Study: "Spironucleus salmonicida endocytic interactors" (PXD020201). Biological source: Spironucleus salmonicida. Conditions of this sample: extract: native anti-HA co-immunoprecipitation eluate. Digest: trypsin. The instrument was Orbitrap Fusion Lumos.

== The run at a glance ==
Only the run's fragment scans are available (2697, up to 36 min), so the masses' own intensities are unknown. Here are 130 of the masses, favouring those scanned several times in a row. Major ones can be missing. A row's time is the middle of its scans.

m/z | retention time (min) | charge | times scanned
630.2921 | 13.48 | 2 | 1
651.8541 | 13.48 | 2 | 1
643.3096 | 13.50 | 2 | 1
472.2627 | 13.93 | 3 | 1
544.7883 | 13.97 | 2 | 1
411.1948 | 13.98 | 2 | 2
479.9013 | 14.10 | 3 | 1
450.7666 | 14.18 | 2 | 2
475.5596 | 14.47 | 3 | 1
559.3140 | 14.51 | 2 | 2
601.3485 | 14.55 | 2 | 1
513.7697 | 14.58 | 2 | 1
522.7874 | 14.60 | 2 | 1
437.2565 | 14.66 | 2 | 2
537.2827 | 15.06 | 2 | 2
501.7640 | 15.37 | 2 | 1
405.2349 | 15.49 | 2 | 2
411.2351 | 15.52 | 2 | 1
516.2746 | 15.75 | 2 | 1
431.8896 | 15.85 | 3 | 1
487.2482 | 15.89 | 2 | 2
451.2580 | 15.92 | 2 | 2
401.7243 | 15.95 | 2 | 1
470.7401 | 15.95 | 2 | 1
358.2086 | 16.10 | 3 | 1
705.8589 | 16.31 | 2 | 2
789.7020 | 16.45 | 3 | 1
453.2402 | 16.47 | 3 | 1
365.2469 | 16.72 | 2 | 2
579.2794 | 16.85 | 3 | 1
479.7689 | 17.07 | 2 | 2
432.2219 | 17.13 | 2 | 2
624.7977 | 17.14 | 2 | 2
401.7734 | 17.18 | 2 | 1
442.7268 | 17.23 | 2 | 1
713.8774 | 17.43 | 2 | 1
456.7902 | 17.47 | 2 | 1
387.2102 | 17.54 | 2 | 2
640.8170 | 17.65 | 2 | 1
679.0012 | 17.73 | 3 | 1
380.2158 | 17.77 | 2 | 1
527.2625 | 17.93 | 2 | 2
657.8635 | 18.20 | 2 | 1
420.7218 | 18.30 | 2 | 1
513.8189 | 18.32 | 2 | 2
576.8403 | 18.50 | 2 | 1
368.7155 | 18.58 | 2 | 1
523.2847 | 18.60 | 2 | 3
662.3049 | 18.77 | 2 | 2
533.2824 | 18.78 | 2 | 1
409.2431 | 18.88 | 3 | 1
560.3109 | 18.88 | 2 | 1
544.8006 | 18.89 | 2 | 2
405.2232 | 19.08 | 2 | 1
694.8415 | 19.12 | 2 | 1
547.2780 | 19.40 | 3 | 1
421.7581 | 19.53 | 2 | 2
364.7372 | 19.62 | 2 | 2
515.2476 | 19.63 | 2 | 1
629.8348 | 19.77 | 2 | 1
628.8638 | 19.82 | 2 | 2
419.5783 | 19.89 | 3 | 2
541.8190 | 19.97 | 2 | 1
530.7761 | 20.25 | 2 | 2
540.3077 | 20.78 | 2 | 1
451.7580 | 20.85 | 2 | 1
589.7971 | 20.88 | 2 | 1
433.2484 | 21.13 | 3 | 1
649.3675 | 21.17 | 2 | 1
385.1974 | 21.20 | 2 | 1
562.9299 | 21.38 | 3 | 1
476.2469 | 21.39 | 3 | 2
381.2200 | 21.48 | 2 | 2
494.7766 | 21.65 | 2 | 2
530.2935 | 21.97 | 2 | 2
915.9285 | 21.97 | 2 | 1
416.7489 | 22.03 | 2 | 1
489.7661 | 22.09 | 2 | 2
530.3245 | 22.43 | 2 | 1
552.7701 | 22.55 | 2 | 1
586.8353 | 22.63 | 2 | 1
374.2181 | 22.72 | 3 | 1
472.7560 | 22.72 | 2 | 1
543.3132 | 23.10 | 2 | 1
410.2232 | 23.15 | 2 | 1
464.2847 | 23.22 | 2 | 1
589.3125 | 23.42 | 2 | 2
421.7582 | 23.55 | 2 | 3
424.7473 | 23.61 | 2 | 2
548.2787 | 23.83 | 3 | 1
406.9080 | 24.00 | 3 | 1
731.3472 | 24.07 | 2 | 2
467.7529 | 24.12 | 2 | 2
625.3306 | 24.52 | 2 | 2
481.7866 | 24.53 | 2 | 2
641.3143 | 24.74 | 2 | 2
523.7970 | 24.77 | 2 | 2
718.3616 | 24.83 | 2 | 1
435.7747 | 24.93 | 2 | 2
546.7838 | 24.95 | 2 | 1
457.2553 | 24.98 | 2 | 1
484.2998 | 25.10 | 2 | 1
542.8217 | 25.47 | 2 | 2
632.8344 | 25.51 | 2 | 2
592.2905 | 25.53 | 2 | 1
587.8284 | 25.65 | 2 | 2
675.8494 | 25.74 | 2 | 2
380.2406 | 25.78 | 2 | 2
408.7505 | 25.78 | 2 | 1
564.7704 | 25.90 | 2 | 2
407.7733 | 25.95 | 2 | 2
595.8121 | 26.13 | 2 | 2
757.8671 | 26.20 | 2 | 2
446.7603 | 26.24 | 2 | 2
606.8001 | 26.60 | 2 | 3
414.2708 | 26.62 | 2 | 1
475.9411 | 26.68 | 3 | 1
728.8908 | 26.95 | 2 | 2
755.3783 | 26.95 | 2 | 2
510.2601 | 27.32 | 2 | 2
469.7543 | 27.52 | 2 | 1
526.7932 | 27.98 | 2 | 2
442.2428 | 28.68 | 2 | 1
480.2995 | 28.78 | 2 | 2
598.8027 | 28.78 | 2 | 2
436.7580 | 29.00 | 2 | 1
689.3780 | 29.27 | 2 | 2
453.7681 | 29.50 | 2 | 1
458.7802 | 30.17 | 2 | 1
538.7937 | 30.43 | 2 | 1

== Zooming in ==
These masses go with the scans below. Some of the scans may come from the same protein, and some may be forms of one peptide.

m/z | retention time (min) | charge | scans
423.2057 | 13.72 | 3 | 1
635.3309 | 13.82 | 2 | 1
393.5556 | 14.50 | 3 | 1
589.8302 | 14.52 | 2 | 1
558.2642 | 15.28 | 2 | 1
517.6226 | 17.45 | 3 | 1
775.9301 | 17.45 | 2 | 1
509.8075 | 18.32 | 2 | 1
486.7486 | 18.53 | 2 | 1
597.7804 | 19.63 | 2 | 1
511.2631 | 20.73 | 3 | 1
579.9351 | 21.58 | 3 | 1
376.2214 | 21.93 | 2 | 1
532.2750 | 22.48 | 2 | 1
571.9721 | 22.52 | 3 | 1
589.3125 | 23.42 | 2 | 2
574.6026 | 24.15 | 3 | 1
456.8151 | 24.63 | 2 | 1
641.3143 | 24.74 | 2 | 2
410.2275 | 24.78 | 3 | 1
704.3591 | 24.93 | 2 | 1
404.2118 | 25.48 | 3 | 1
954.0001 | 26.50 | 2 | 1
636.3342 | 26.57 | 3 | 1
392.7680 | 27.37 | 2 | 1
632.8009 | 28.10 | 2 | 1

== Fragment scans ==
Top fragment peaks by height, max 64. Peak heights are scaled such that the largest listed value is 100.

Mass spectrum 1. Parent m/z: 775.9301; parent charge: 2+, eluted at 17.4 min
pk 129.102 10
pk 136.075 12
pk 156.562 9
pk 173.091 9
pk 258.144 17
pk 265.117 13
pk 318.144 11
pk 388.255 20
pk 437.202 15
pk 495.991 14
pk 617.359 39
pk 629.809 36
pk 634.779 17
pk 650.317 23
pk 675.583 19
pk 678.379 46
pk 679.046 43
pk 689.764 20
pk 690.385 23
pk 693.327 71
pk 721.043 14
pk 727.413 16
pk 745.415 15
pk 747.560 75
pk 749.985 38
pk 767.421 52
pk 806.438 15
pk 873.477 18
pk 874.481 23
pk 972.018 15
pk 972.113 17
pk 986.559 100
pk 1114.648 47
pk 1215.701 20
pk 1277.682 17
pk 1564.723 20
Leading candidate: ATYTKLQQTQLQK [very strong, 99%]
Matched peaks: 129.102 [y1-H2O]; 136.075 [Imm-Y]; 173.091 [b2]; 258.144 [y2-NH3]; 265.117 [internal-TY]; 318.144 [b3-H2O]; 388.255 [y3]; 437.202 [b4]; 617.359 [y5]; 678.379 [b6]; 727.413 [y6-H2O]; 745.415 [y6]; 767.421 [prec-NH3²⁺]; 806.438 [b7]; 873.477 [y7]; 986.559 [y8]; 1114.648 [y9]; 1215.701 [y10]

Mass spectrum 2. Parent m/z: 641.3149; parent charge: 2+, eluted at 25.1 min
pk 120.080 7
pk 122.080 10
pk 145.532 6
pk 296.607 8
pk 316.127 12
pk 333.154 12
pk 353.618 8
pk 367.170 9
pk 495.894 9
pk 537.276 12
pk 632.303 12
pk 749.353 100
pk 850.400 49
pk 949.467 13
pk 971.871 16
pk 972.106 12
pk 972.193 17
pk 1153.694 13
Leading candidate: QGFVTPDQFSR [strong, 90%]
Matched peaks: 120.080 [Imm-F]; 316.127 [b3-NH3]; 333.154 [b3]; 537.276 [y4]; 632.303 [prec-H2O²⁺]; 749.353 [y6]; 850.400 [y7]; 949.467 [y8]

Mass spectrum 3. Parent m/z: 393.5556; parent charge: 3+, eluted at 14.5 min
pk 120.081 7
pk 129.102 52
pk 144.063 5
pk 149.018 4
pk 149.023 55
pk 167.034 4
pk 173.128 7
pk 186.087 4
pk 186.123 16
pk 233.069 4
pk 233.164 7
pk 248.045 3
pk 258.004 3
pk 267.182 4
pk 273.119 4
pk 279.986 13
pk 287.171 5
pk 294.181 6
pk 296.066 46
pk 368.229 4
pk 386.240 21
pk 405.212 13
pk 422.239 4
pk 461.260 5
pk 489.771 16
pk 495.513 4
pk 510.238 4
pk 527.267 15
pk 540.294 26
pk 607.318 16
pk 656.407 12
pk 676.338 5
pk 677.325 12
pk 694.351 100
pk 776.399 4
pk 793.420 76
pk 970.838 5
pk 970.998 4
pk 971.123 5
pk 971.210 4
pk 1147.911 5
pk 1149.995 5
Leading candidate: VTGKVSGQQFK [very strong, 99%]
Matched peaks: 120.081 [Imm-F]; 129.102 [y1-H2O]; 173.128 [a2]; 186.087 [internal-GQ]; 186.123 [internal-GK]; 273.119 [internal-SGQ]; 287.171 [internal-TGK]; 294.181 [y2]; 368.229 [b4-H2O]; 386.240 [b4]; 405.212 [y3-NH3]; 422.239 [y3]; 461.260 [y8²⁺]; 489.771 [y9²⁺]; 540.294 [y10²⁺]; 607.318 [y5]; 676.338 [y6-H2O]; 677.325 [y6-NH3]; 694.351 [y6]; 776.399 [y7-NH3]; 793.420 [y7]

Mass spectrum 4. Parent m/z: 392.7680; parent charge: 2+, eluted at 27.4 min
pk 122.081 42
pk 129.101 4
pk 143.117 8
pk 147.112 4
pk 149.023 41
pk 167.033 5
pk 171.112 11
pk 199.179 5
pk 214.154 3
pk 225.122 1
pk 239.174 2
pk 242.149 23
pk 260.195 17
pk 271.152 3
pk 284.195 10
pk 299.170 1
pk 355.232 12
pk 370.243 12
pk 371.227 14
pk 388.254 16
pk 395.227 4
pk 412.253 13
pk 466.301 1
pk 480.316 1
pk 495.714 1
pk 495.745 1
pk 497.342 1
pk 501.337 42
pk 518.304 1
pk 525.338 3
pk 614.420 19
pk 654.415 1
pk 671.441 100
Leading candidate: LGIIQLK [strong, 90%]
Matched peaks: 129.101 [y1-H2O]; 143.117 [a2]; 147.112 [y1]; 171.112 [b2]; 214.154 [internal-IQ-CO]; 242.149 [internal-IQ]; 260.195 [y2]; 284.195 [b3]; 355.232 [internal-IIQ]; 370.243 [y3-H2O]; 371.227 [y3-NH3]; 388.254 [y3]; 412.253 [internal-GIIQ]; 497.342 [a5]; 501.337 [y4]; 525.338 [b5]; 614.420 [y5]; 654.415 [y6-NH3]; 671.441 [y6]

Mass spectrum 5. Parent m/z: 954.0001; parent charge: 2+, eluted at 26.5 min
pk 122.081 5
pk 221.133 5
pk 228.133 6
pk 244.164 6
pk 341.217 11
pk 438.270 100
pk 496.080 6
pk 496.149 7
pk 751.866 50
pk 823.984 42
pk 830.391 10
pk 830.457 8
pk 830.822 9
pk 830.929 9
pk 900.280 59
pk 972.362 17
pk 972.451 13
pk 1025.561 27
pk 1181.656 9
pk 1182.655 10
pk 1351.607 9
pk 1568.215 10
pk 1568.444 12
Leading candidate: AVGASGPGEGVPDVYIPPPK [strong, 90%]
Matched peaks: 228.133 [b3]; 244.164 [y2]; 341.217 [y3]; 438.270 [y4]; 1025.561 [y9]; 1181.656 [y11]; 1182.655 [y11 isotope]

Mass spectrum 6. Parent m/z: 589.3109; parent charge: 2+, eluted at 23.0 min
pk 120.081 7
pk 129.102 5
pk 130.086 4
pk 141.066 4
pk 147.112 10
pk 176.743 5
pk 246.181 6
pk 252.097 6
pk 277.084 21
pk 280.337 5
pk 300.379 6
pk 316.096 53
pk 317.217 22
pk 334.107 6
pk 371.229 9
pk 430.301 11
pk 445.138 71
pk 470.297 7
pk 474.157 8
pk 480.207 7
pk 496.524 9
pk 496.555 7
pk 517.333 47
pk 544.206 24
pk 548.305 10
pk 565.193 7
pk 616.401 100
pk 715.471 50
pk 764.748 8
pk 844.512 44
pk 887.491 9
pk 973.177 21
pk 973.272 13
Leading candidate: EGM[Oxidation]EVVSIAVK [very strong, 99%]
Matched peaks: 129.102 [y1-H2O]; 130.086 [y1-NH3]; 147.112 [y1]; 246.181 [y2]; 277.084 [internal-M[Oxidation]E]; 316.096 [b3-H2O]; 317.217 [y3]; 334.107 [b3]; 371.229 [internal-VSIA]; 430.301 [y4]; 445.138 [b4-H2O]; 517.333 [y5]; 544.206 [b5-H2O]; 616.401 [y6]; 715.471 [y7]; 844.512 [y8]

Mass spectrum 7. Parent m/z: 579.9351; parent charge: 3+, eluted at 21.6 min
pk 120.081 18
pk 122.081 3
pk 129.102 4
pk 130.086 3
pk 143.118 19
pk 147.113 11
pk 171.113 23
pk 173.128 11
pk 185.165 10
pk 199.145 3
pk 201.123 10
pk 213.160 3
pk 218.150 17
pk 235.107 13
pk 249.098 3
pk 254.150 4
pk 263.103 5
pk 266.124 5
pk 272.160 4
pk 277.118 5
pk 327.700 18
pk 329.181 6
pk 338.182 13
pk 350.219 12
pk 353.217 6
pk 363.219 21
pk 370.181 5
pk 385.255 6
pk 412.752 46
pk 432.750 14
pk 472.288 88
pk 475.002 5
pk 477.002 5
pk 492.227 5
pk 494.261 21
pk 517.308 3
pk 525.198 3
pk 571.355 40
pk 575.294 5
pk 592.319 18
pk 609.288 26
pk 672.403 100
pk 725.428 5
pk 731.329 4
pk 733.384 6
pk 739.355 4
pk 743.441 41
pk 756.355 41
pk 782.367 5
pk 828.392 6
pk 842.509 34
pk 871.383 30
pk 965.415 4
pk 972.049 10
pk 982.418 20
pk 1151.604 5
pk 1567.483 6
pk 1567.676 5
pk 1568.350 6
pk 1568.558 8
Leading candidate: LVHQNM[Oxidation]QDFDFEAK [very strong, 99%]
Matched peaks: 120.081 [Imm-F]; 129.102 [y1-H2O]; 130.086 [y1-NH3]; 147.113 [y1]; 185.165 [a2]; 201.123 [y2-NH3]; 213.160 [b2]; 218.150 [y2]; 329.181 [y3-H2O]; 350.219 [b3]; 370.181 [b6²⁺]; 494.261 [y4]; 525.198 [internal-DFDF]; 575.294 [b5-NH3]; 592.319 [b5]; 609.288 [y5]; 739.355 [b6]; 756.355 [y6]; 871.383 [y7]; 965.415 [b8-NH3]; 982.418 [y8-NH3]

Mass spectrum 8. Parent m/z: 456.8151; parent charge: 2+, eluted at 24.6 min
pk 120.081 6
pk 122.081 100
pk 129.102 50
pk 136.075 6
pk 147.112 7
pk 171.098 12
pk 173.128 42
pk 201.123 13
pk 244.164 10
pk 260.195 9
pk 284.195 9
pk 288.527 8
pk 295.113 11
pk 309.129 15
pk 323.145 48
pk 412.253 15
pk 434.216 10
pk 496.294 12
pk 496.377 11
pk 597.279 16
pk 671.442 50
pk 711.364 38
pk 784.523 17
Against scan 4, the neutral mass is about 128.09 Da heavier. Shared peaks include that scan's y1, y2 and y6.
Leading candidate: KLGIIQLK [very strong, 99%]
Matched peaks: 129.102 [y1-H2O]; 147.112 [y1]; 260.195 [y2]; 671.442 [y6]; 784.523 [y7]

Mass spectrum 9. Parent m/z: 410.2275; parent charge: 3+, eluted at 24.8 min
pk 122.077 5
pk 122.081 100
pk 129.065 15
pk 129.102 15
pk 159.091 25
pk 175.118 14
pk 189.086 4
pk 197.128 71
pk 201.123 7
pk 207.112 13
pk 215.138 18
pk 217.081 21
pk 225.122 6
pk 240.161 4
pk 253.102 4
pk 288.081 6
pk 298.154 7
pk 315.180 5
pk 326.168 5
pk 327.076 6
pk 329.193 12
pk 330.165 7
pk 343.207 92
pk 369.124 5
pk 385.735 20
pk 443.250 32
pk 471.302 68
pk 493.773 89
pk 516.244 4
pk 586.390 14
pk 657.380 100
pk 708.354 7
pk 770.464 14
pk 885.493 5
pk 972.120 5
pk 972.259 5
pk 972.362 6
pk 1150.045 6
Leading candidate: EITDIWKPAR [very strong, 99%]
Matched peaks: 159.091 [Imm-W]; 175.118 [y1]; 189.086 [internal-TD-CO]; 215.138 [a2]; 217.081 [internal-TD]; 225.122 [b2-H2O]; 315.180 [internal-WK]; 326.168 [b3-H2O]; 329.193 [y5²⁺]; 330.165 [internal-ITD]; 343.207 [y3]; 385.735 [y6²⁺]; 443.250 [y7²⁺]; 471.302 [y4]; 493.773 [y8²⁺]; 516.244 [internal-TDIW]; 657.380 [y5]; 770.464 [y6]; 885.493 [y7]

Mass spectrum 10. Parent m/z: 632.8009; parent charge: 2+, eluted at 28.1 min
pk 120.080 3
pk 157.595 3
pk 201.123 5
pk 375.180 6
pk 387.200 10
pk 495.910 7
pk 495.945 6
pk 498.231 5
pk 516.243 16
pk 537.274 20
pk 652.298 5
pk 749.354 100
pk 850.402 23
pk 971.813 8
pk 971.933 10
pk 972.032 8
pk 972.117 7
Relative to scan 2, the neutral mass is about 17.03 Da lighter. The peaks in common include scan 2's y4, y6 and y7.
Leading candidate: [Gln->pyro-Glu]-QGFVTPDQFSR [strong, 90%]
Matched peaks: 120.080 [Imm-F]; 201.123 [internal-VT]; 375.180 [y6²⁺]; 498.231 [b5-H2O]; 516.243 [b5]; 537.274 [y4]; 652.298 [y5]; 749.354 [y6]; 850.402 [y7]

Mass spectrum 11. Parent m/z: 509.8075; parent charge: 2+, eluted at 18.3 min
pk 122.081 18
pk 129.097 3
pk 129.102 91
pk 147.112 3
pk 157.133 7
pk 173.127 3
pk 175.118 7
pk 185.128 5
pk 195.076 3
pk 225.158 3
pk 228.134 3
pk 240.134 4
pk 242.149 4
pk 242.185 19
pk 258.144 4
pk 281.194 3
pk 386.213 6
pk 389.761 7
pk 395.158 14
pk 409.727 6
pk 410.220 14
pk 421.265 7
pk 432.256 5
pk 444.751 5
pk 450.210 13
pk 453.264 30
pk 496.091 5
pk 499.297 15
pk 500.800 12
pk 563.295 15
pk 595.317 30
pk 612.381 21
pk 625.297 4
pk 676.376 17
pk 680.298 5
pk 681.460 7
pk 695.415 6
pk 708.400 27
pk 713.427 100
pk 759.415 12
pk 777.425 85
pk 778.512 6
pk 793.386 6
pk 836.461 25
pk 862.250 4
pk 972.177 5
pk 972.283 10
Leading candidate: IKTLIQM[Oxidation]R [very strong, 98%]
Matched peaks: 175.118 [y1]; 225.158 [b2-NH3]; 242.185 [b2]; 386.213 [y3-CH4SO]; 421.265 [y7-CH4SO²⁺]; 444.751 [y7-NH3²⁺]; 450.210 [y3]; 453.264 [y7²⁺]; 499.297 [y4-CH4SO]; 500.800 [prec-H2O²⁺]; 563.295 [y4]; 612.381 [y5-CH4SO]; 676.376 [y5]; 713.427 [y6-CH4SO]; 759.415 [y6-H2O]; 777.425 [y6]
Further peaks fit a co-eluting peptide: ALQIYKER [z=2] - 185.128 [b2]; 432.256 [y3]; 595.317 [y4]; 708.400 [y5]; 836.461 [y6]

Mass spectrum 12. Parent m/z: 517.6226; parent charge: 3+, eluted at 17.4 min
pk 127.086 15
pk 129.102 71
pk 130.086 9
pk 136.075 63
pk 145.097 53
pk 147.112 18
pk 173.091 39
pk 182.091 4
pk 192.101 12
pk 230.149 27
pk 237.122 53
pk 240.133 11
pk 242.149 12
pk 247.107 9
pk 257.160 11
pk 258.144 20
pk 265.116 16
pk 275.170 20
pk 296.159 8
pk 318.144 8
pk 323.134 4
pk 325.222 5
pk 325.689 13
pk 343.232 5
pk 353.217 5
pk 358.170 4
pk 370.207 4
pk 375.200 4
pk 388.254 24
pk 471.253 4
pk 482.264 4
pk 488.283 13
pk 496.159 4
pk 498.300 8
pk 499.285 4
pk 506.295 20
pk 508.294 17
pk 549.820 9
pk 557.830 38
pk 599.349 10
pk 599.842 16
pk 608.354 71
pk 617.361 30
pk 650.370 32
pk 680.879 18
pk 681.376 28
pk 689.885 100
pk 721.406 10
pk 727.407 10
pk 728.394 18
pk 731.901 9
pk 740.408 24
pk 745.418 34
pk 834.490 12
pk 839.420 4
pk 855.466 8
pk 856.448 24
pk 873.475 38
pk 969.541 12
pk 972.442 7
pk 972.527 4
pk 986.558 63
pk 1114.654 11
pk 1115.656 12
The same neutral mass as scan 1, in a different charge state and at about the same time. Shared peaks include that scan's b2, y3, y5, y6, y7, y8 and y9.
Leading candidate: ATYTKLQQTQLQK [very strong, 99%]
Matched peaks: 129.102 [y1-H2O]; 130.086 [y1-NH3]; 136.075 [Imm-Y]; 145.097 [a2]; 147.112 [y1]; 173.091 [b2]; 230.149 [internal-TK]; 237.122 [internal-TY-CO]; 242.149 [internal-LQ]; 247.107 [internal-TY-H2O]; 257.160 [y2-H2O]; 258.144 [y2-NH3]; 265.116 [internal-TY]; 275.170 [y2]; 318.144 [b3-H2O]; 325.222 [internal-TKL-H2O]; 343.232 [internal-TKL]; 358.170 [internal-QQT]; 370.207 [internal-LQQ]; 388.254 [y3]; 471.253 [internal-LQQT]; 498.300 [y4-H2O]; 499.285 [y4-NH3]; 506.295 [internal-YTKL]; 557.830 [y9²⁺]; 599.349 [y5-H2O]; 599.842 [y10-NH3²⁺]; 608.354 [y10²⁺]; 617.361 [y5]; 680.879 [y11-H2O²⁺]; 681.376 [y11-NH3²⁺]; 689.885 [y11²⁺]; 727.407 [y6-H2O]; 728.394 [y6-NH3]; 731.901 [y12-NH3²⁺]; 740.408 [y12²⁺]; 745.418 [y6]; 855.466 [y7-H2O]; 856.448 [y7-NH3]; 873.475 [y7]; 969.541 [y8-NH3]; 986.558 [y8]; 1114.654 [y9]; 1115.656 [y9 isotope]

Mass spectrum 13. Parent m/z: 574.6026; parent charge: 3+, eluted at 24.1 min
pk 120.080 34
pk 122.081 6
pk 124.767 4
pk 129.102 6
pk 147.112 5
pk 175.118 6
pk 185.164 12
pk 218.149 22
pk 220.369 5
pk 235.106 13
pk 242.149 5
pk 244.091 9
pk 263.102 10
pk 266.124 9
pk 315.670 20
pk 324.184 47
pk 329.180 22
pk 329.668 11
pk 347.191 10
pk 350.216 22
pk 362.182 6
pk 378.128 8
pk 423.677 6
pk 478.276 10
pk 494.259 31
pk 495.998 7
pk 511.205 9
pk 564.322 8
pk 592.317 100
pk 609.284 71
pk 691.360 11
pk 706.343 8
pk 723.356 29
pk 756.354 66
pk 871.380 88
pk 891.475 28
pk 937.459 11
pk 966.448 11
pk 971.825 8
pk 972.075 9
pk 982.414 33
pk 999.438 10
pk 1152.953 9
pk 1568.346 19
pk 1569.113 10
Relative to scan 7, this peptide measures about 16.00 Da lighter. Recurring here: scan 7's b3, b5, y1, y2, y4, y5, y6 and y7. Moved by the same mass, divided by the ion's charge: that scan's b6 to 723.356, b6²⁺ to 362.182.
Leading candidate: LVHQNMQDFDFEAK [very strong, 99%]
Matched peaks: 120.080 [Imm-F]; 129.102 [y1-H2O]; 147.112 [y1]; 185.164 [a2]; 218.149 [y2]; 235.106 [internal-DF-CO]; 244.091 [internal-QD]; 263.102 [internal-DF]; 266.124 [internal-HQ]; 329.180 [y3-H2O]; 347.191 [y3]; 350.216 [b3]; 362.182 [b6²⁺]; 378.128 [internal-DFD]; 478.276 [b4]; 494.259 [y4]; 511.205 [internal-HQNM]; 564.322 [a5]; 592.317 [b5]; 609.284 [y5]; 723.356 [b6]; 756.354 [y6]; 871.380 [y7]; 966.448 [b8]; 982.414 [y8-NH3]; 999.438 [y8]

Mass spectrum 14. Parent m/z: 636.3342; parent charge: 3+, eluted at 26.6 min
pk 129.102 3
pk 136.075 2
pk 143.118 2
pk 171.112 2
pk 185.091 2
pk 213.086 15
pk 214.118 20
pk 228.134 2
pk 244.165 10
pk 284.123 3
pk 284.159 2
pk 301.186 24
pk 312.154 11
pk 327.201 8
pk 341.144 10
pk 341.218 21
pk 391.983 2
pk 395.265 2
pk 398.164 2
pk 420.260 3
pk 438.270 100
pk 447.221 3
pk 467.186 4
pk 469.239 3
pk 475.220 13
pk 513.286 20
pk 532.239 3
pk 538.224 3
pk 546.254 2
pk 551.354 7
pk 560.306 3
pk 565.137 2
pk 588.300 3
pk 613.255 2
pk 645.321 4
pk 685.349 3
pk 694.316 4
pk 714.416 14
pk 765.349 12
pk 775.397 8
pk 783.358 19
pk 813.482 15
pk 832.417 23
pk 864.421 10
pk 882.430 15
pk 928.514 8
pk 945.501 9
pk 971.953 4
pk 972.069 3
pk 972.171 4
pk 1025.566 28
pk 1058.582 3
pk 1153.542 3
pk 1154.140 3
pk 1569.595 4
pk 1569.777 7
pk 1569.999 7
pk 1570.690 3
The same neutral mass as scan 5, at another charge and at about the same time. Recurring here: that scan's b3, y2, y3, y4 and y9.
Leading candidate: AVGASGPGEGVPDVYIPPPK [very strong, 99%]
Matched peaks: 129.102 [y1-H2O]; 136.075 [Imm-Y]; 143.118 [a2]; 171.112 [b2]; 185.091 [internal-PD-CO]; 213.086 [internal-PD]; 228.134 [b3]; 244.165 [y2]; 284.123 [internal-PGE]; 312.154 [internal-VPD]; 341.144 [internal-GPGE]; 341.218 [y3]; 420.260 [y4-H2O]; 438.270 [y4]; 475.220 [internal-PDVY]; 513.286 [y9²⁺]; 551.354 [y5]; 588.300 [internal-PDVYI]; 685.349 [internal-PDVYIP]; 714.416 [y6]; 765.349 [b10-H2O]; 783.358 [b10]; 813.482 [y7]; 864.421 [b11-H2O]; 882.430 [b11]; 928.514 [y8]; 1025.566 [y9]
Further peaks fit a co-eluting peptide: VNILGPDYVPGK [z=2] - 214.118 [b2]; 301.186 [y3]; 327.201 [b3]; 775.397 [y7]; 832.417 [y8]; 945.501 [y9]; 1058.582 [y10]

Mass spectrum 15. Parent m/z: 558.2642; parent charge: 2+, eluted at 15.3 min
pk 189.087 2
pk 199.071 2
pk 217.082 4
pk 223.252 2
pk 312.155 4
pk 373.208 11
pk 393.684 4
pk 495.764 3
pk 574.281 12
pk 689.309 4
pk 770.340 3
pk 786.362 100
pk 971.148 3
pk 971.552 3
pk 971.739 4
Leading candidate: DTIPDNSPEK [very strong, 99%]
Matched peaks: 189.087 [a2]; 199.071 [b2-H2O]; 217.082 [b2]; 312.155 [b3-H2O]; 373.208 [y3]; 393.684 [y7²⁺]; 574.281 [y5]; 689.309 [y6]; 786.362 [y7]

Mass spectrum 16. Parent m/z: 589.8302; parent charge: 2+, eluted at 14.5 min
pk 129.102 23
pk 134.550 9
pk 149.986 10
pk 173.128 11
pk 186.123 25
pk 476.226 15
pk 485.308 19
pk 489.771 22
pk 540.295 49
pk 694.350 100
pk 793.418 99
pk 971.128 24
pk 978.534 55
The same neutral mass as scan 3, at another charge and at about the same time. The peaks in common include scan 3's y6, y7, y9²⁺ and y10²⁺.
Leading candidate: VTGKVSGQQFK [strong, 90%]
Matched peaks: 129.102 [y1-H2O]; 173.128 [a2]; 186.123 [internal-GK]; 485.308 [b5]; 489.771 [y9²⁺]; 540.295 [y10²⁺]; 694.350 [y6]; 793.418 [y7]; 978.534 [y9]

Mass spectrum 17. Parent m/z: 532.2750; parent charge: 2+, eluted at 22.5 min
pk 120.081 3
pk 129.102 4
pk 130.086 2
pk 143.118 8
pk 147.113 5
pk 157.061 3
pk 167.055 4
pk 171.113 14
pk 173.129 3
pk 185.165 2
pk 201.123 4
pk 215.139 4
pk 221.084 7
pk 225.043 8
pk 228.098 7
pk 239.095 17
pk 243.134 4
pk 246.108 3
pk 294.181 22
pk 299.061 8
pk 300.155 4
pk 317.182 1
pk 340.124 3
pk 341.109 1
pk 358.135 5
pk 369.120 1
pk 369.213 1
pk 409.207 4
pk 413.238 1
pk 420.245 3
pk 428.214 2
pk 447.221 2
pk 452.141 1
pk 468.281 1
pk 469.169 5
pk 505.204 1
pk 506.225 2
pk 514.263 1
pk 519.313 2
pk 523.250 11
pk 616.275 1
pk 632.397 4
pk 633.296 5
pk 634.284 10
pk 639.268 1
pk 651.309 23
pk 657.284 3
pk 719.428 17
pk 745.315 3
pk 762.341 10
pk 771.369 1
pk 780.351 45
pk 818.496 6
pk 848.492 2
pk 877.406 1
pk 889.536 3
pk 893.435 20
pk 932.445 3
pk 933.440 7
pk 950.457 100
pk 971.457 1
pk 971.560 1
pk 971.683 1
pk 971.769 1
Leading candidate: IGLEQNDFK [very strong, 99%]
Matched peaks: 120.081 [Imm-F]; 129.102 [y1-H2O]; 130.086 [y1-NH3]; 143.118 [a2]; 147.113 [y1]; 171.113 [b2]; 215.139 [internal-LE-CO]; 243.134 [internal-LE]; 294.181 [y2]; 300.155 [internal-GLE]; 358.135 [internal-QND]; 409.207 [y3]; 413.238 [b4]; 428.214 [internal-GLEQ]; 447.221 [y7²⁺]; 505.204 [internal-QNDF]; 506.225 [y4-NH3]; 523.250 [y4]; 633.296 [y5-H2O]; 634.284 [y5-NH3]; 651.309 [y5]; 762.341 [y6-H2O]; 780.351 [y6]; 893.435 [y7]; 932.445 [y8-H2O]; 950.457 [y8]
Further peaks fit a co-eluting peptide: SSAVSLVSVSK [z=2] - 246.108 [b3]; 420.245 [y4]; 519.313 [y5]; 632.397 [y6]; 719.428 [y7]; 818.496 [y8]; 889.536 [y9]

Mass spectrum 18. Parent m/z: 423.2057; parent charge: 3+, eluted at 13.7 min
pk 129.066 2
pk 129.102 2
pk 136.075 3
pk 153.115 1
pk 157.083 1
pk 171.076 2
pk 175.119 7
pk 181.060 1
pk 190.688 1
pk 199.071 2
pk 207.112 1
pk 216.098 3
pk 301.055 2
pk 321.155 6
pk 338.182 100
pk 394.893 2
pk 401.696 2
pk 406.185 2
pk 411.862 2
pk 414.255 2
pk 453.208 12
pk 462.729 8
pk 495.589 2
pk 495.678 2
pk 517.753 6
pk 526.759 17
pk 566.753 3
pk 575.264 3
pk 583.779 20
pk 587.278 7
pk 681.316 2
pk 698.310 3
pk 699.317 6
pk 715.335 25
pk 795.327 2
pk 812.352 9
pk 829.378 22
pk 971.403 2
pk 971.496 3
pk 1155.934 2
Leading candidate: TNQSREVDYR [very strong, 99%]
Matched peaks: 136.075 [Imm-Y]; 175.119 [y1]; 199.071 [b2-NH3]; 216.098 [b2]; 321.155 [y2-NH3]; 338.182 [y2]; 453.208 [y3]; 462.729 [y7²⁺]; 517.753 [y8-H2O²⁺]; 526.759 [y8²⁺]; 575.264 [y9-NH3²⁺]; 583.779 [y9²⁺]; 681.316 [y5]

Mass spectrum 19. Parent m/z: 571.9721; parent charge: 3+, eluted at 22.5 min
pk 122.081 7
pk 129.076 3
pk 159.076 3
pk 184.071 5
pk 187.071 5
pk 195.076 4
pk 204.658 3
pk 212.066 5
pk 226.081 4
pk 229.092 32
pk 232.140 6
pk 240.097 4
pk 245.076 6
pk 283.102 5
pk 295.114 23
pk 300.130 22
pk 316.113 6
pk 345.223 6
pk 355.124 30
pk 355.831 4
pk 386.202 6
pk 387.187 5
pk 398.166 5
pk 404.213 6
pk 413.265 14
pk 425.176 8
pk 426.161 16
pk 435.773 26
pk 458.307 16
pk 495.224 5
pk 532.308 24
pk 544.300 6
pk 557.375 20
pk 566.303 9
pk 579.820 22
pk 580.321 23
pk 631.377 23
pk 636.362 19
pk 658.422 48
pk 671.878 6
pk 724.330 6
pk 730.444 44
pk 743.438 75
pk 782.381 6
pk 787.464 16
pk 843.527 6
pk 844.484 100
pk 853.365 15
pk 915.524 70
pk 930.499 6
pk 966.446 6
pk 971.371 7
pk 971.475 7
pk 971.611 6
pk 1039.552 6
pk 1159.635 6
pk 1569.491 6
Leading candidate: QENALADEIVVKQEK [very strong, 99%]
Matched peaks: 240.097 [b2-H2O]; 316.113 [internal-ADE]; 355.124 [b3-NH3]; 386.202 [y3-H2O]; 387.187 [y3-NH3]; 404.213 [y3]; 413.265 [y7-H2O²⁺]; 425.176 [b4-H2O]; 426.161 [b4-NH3]; 532.308 [y4]; 544.300 [y9²⁺]; 579.820 [y10²⁺]; 580.321 [y10²⁺ isotope]; 631.377 [y5]; 636.362 [y11²⁺]; 671.878 [y12²⁺]; 724.330 [b7-H2O]; 730.444 [y6]; 843.527 [y7]; 853.365 [b8-H2O]; 966.446 [b9-H2O]

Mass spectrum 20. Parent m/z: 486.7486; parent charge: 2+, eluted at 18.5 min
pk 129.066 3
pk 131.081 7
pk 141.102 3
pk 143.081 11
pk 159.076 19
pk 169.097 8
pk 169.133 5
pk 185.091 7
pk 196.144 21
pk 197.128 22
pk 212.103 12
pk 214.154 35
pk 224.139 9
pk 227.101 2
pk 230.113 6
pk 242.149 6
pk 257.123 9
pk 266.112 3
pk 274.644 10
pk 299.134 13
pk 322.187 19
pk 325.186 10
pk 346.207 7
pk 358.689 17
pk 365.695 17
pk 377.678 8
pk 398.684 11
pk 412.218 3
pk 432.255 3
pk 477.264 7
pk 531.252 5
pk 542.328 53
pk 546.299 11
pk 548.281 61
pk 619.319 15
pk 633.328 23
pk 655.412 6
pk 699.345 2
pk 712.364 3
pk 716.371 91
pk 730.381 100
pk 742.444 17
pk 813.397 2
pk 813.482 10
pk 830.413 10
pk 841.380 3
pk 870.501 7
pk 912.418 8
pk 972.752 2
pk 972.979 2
Leading candidate: AANPAPEFR [very strong, 99%]
Matched peaks: 143.081 [b2]; 257.123 [b3]; 274.644 [y4²⁺]; 322.187 [y2]; 358.689 [y6²⁺]; 531.252 [y4-NH3]; 548.281 [y4]; 619.319 [y5]; 699.345 [y6-NH3]; 716.371 [y6]; 830.413 [y7]

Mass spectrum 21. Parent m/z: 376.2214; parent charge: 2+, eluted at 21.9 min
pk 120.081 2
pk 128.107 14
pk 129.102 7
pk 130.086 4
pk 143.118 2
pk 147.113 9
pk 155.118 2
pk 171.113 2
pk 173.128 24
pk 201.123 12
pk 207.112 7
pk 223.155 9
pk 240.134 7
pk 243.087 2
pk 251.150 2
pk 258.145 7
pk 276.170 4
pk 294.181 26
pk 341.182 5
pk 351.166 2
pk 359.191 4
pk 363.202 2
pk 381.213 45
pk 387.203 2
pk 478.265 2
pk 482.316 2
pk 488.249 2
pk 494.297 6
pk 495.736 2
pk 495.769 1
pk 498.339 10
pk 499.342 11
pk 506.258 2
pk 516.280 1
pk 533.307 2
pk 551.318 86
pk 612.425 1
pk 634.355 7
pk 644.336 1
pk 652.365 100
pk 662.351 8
Leading candidate: VTGISFK [very strong, 99%]
Matched peaks: 120.081 [Imm-F]; 129.102 [y1-H2O]; 130.086 [y1-NH3]; 143.118 [internal-GI-CO]; 147.113 [y1]; 171.113 [internal-GI]; 173.128 [a2]; 201.123 [b2]; 240.134 [b3-H2O]; 258.145 [b3]; 276.170 [y2-H2O]; 294.181 [y2]; 359.191 [internal-TGIS]; 363.202 [y3-H2O]; 381.213 [y3]; 494.297 [y4]; 533.307 [y5-H2O]; 551.318 [y5]; 634.355 [y6-H2O]; 652.365 [y6]

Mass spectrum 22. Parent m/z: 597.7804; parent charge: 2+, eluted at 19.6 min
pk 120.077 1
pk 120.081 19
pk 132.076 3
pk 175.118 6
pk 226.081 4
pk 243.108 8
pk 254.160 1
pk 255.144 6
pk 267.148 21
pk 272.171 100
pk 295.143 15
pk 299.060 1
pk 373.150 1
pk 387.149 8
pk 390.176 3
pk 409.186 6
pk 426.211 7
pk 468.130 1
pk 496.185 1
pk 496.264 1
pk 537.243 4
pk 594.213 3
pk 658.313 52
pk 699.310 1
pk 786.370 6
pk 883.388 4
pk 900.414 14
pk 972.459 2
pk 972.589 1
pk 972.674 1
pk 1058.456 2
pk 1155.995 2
Leading candidate: FFNQPSSDPR [very strong, 99%]
Matched peaks: 120.081 [Imm-F]; 175.118 [y1]; 243.108 [internal-NQ]; 254.160 [y2-H2O]; 255.144 [y2-NH3]; 267.148 [a2]; 272.171 [y2]; 295.143 [b2]; 387.149 [internal-PSSD]; 390.176 [internal-FNQ]; 409.186 [b3]; 537.243 [b4]; 658.313 [y6]; 786.370 [y7]; 883.388 [y8-NH3]; 900.414 [y8]

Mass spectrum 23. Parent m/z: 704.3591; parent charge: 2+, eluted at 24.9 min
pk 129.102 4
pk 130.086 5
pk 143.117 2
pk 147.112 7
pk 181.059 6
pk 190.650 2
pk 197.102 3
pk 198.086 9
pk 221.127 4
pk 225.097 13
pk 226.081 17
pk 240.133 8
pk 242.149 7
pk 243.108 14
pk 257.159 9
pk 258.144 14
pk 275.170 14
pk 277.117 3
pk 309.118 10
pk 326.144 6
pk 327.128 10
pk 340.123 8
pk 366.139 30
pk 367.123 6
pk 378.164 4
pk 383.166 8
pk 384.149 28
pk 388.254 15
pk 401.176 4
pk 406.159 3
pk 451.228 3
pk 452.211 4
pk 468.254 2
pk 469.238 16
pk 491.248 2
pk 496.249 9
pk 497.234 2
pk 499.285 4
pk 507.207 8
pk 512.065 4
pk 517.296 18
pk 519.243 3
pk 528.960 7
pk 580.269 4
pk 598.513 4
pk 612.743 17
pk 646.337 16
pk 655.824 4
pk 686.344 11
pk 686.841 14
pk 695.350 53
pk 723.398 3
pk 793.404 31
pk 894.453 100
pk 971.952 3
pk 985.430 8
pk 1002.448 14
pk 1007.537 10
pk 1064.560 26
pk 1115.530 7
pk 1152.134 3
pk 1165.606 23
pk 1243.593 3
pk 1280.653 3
Leading candidate: QNTGITFEELQK [very strong, 99%]
Matched peaks: 129.102 [y1-H2O]; 130.086 [y1-NH3]; 147.112 [y1]; 225.097 [b2-H2O]; 226.081 [b2-NH3]; 242.149 [internal-LQ]; 243.108 [b2]; 257.159 [y2-H2O]; 258.144 [y2-NH3]; 275.170 [y2]; 277.117 [internal-FE]; 326.144 [b3-H2O]; 327.128 [b3-NH3]; 378.164 [internal-TFE]; 383.166 [b4-H2O]; 384.149 [b4-NH3]; 388.254 [y3]; 401.176 [b4]; 406.159 [internal-FEE]; 491.248 [internal-ITFE]; 496.249 [b5-H2O]; 497.234 [b5-NH3]; 499.285 [y4-H2O]; 507.207 [internal-TFEE]; 517.296 [y4]; 519.243 [internal-FEEL]; 646.337 [y5]; 695.350 [prec-H2O²⁺]; 793.404 [y6]; 894.453 [y7]; 1002.448 [b9-H2O]; 1007.537 [y8]; 1064.560 [y9]; 1115.530 [b10-H2O]; 1165.606 [y10]; 1243.593 [b11-H2O]

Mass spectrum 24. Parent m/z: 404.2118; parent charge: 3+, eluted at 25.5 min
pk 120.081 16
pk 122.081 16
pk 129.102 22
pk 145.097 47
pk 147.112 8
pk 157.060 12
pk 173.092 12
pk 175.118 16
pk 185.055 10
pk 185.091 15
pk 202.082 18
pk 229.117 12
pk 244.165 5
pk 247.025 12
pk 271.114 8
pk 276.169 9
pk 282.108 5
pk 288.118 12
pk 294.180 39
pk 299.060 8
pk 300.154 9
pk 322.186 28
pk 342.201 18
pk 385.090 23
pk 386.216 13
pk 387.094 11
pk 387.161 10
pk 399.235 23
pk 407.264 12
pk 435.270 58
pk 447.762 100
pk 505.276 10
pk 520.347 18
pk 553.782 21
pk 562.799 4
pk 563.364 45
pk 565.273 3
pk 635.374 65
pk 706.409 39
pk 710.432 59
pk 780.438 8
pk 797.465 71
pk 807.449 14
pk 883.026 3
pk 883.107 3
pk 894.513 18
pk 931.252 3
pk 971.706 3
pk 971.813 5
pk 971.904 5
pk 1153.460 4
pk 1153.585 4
Leading candidate: SNDPSFKLFR [very strong, 99%]
Matched peaks: 120.081 [Imm-F]; 175.118 [y1]; 185.055 [b2-NH3]; 185.091 [internal-PS]; 202.082 [b2]; 276.169 [internal-FK]; 322.186 [y2]; 399.235 [y6²⁺]; 435.270 [y3]; 447.762 [y7²⁺]; 505.276 [y8²⁺]; 553.782 [y9-NH3²⁺]; 563.364 [y4]; 710.432 [y5]; 780.438 [y6-NH3]; 797.465 [y6]; 894.513 [y7]
Further peaks fit a co-eluting peptide: TADLIFK [z=2] - 147.112 [y1]; 173.092 [b2]; 288.118 [b3]; 294.180 [y2]; 407.264 [y3]; 520.347 [y4]; 635.374 [y5]; 706.409 [y6]

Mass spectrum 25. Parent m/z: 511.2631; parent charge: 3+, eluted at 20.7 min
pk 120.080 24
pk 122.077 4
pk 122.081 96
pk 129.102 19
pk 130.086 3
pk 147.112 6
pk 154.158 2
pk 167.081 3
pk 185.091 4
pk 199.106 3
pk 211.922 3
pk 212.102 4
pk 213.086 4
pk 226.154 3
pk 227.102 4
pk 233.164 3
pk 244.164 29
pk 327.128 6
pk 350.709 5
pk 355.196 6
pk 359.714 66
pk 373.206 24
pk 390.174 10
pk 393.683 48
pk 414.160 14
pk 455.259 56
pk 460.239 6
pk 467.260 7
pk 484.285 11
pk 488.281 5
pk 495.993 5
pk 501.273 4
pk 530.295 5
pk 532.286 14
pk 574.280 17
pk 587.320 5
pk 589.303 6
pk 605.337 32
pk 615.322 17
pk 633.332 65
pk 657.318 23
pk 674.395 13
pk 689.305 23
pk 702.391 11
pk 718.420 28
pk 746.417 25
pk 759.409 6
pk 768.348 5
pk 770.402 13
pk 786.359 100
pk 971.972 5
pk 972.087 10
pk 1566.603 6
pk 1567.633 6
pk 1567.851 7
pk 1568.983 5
Relative to scan 15, the neutral mass is about 416.25 Da heavier. The peaks in common include that scan's y3, y5, y6, y7 and y7²⁺. Moved by the same mass: that scan's b2 to 633.332 (b5 here).
Leading candidate: LFRDTIPDNSPEK [strong, 95%]
Matched peaks: 120.080 [Imm-F]; 129.102 [y1-H2O]; 130.086 [y1-NH3]; 147.112 [y1]; 167.081 [internal-SP-H2O]; 185.091 [internal-SP]; 199.106 [internal-PE-CO]; 213.086 [internal-PD]; 227.102 [internal-PE]; 233.164 [a2]; 327.128 [internal-PDN]; 355.196 [y3-H2O]; 373.206 [y3]; 393.683 [y7²⁺]; 414.160 [internal-PDNS]; 460.239 [y4]; 532.286 [b4]; 574.280 [y5]; 605.337 [a5]; 615.322 [b5-H2O]; 633.332 [b5]; 689.305 [y6]; 718.420 [a6]; 746.417 [b6]; 768.348 [y7-H2O]; 786.359 [y7]

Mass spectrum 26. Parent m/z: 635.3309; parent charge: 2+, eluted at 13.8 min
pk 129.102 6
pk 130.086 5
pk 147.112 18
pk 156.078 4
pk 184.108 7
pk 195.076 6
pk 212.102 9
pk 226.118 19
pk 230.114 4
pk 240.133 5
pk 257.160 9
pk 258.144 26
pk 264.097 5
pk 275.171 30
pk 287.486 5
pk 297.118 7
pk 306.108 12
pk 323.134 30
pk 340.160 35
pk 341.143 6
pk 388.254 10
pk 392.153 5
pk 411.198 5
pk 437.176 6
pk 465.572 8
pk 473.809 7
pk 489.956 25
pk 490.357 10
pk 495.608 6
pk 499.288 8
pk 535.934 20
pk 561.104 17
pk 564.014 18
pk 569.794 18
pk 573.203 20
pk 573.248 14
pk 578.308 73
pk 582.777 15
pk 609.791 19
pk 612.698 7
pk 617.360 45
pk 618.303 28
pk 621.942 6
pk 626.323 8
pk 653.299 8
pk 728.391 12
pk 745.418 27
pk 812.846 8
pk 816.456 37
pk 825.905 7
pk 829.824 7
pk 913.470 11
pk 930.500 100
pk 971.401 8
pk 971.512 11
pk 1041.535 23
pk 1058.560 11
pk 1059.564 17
Leading candidate: NPQNAQTQIQK [very strong, 99%]
Matched peaks: 129.102 [y1-H2O]; 130.086 [y1-NH3]; 147.112 [y1]; 184.108 [a2]; 195.076 [b2-NH3]; 212.102 [b2]; 226.118 [internal-PQ]; 230.114 [internal-QT]; 257.160 [y2-H2O]; 258.144 [y2-NH3]; 275.171 [y2]; 323.134 [b3-NH3]; 340.160 [b3]; 388.254 [y3]; 411.198 [internal-PQNA]; 437.176 [b4-NH3]; 499.288 [y4-NH3]; 569.794 [y10-NH3²⁺]; 578.308 [y10²⁺]; 617.360 [y5]; 626.323 [prec-H2O²⁺]; 653.299 [b6]; 728.391 [y6-NH3]; 745.418 [y6]; 816.456 [y7]; 913.470 [y8-NH3]; 930.500 [y8]; 1041.535 [y9-NH3]; 1058.560 [y9]

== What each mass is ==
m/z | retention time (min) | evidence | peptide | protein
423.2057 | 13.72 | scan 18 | TNQSREVDYR | EF-hand domain-containing protein (V6M015)
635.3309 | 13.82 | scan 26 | NPQNAQTQIQK | EF-hand domain-containing protein (V6M015)
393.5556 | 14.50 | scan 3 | VTGKVSGQQFK | EF-hand domain-containing protein (V6M015)
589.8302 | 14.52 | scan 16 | VTGKVSGQQFK | EF-hand domain-containing protein (V6M015)
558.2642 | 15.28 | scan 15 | DTIPDNSPEK | EF-hand domain-containing protein (V6M015)
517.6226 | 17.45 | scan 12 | ATYTKLQQTQLQK | EF-hand domain-containing protein (V6M015)
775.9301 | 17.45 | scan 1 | ATYTKLQQTQLQK | EF-hand domain-containing protein (V6M015)
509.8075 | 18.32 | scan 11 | IKTLIQM[Oxidation]R | EF-hand domain-containing protein (V6M015)
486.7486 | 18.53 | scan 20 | AANPAPEFR | EF-hand domain-containing protein (V6M015)
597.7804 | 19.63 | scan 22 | FFNQPSSDPR | EF-hand domain-containing protein (V6M015)
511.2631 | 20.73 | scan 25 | LFRDTIPDNSPEK | EF-hand domain-containing protein (V6M015)
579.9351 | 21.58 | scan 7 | LVHQNM[Oxidation]QDFDFEAK | EF-hand domain-containing protein (V6M015)
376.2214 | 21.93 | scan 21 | VTGISFK | EF-hand domain-containing protein (V6M015)
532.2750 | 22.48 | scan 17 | IGLEQNDFK | EF-hand domain-containing protein (V6M015)
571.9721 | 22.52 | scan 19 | QENALADEIVVKQEK | EF-hand domain-containing protein (V6M015)
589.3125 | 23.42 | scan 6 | EGM[Oxidation]EVVSIAVK | EF-hand domain-containing protein (V6M015)
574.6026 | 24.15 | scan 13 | LVHQNMQDFDFEAK | EF-hand domain-containing protein (V6M015)
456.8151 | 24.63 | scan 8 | KLGIIQLK | EF-hand domain-containing protein (V6M015)
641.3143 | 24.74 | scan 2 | QGFVTPDQFSR | EF-hand domain-containing protein (V6M015)
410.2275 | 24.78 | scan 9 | EITDIWKPAR | EF-hand domain-containing protein (V6M015)
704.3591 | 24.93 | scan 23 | QNTGITFEELQK | EF-hand domain-containing protein (V6M015)
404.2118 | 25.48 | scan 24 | SNDPSFKLFR | EF-hand domain-containing protein (V6M015)
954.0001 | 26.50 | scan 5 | AVGASGPGEGVPDVYIPPPK | EF-hand domain-containing protein (V6M015)
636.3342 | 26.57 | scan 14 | AVGASGPGEGVPDVYIPPPK | EF-hand domain-containing protein (V6M015)
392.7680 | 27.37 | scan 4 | LGIIQLK | EF-hand domain-containing protein (V6M015)
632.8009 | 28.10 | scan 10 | [Gln->pyro-Glu]-QGFVTPDQFSR | EF-hand domain-containing protein (V6M015)

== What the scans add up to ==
- Scans 1, 2, 3, 4, 5, 6, 7, 8, 9, 10, 11, 12, 13, 14, 15, 16, 17, 18, 19, 20, 21, 22, 23, 24, 25 and 26: 21 peptides of EF-hand domain-containing protein (SS50377_10286, V6M015). These scans cover residues 17-24, 85-94, 192-215, 220-259, 286-293, 309-317, 332-344, 422-432, 462-473, 665-696, 701-711, 749-759, 775-783 and 790-800 of its 983 residues.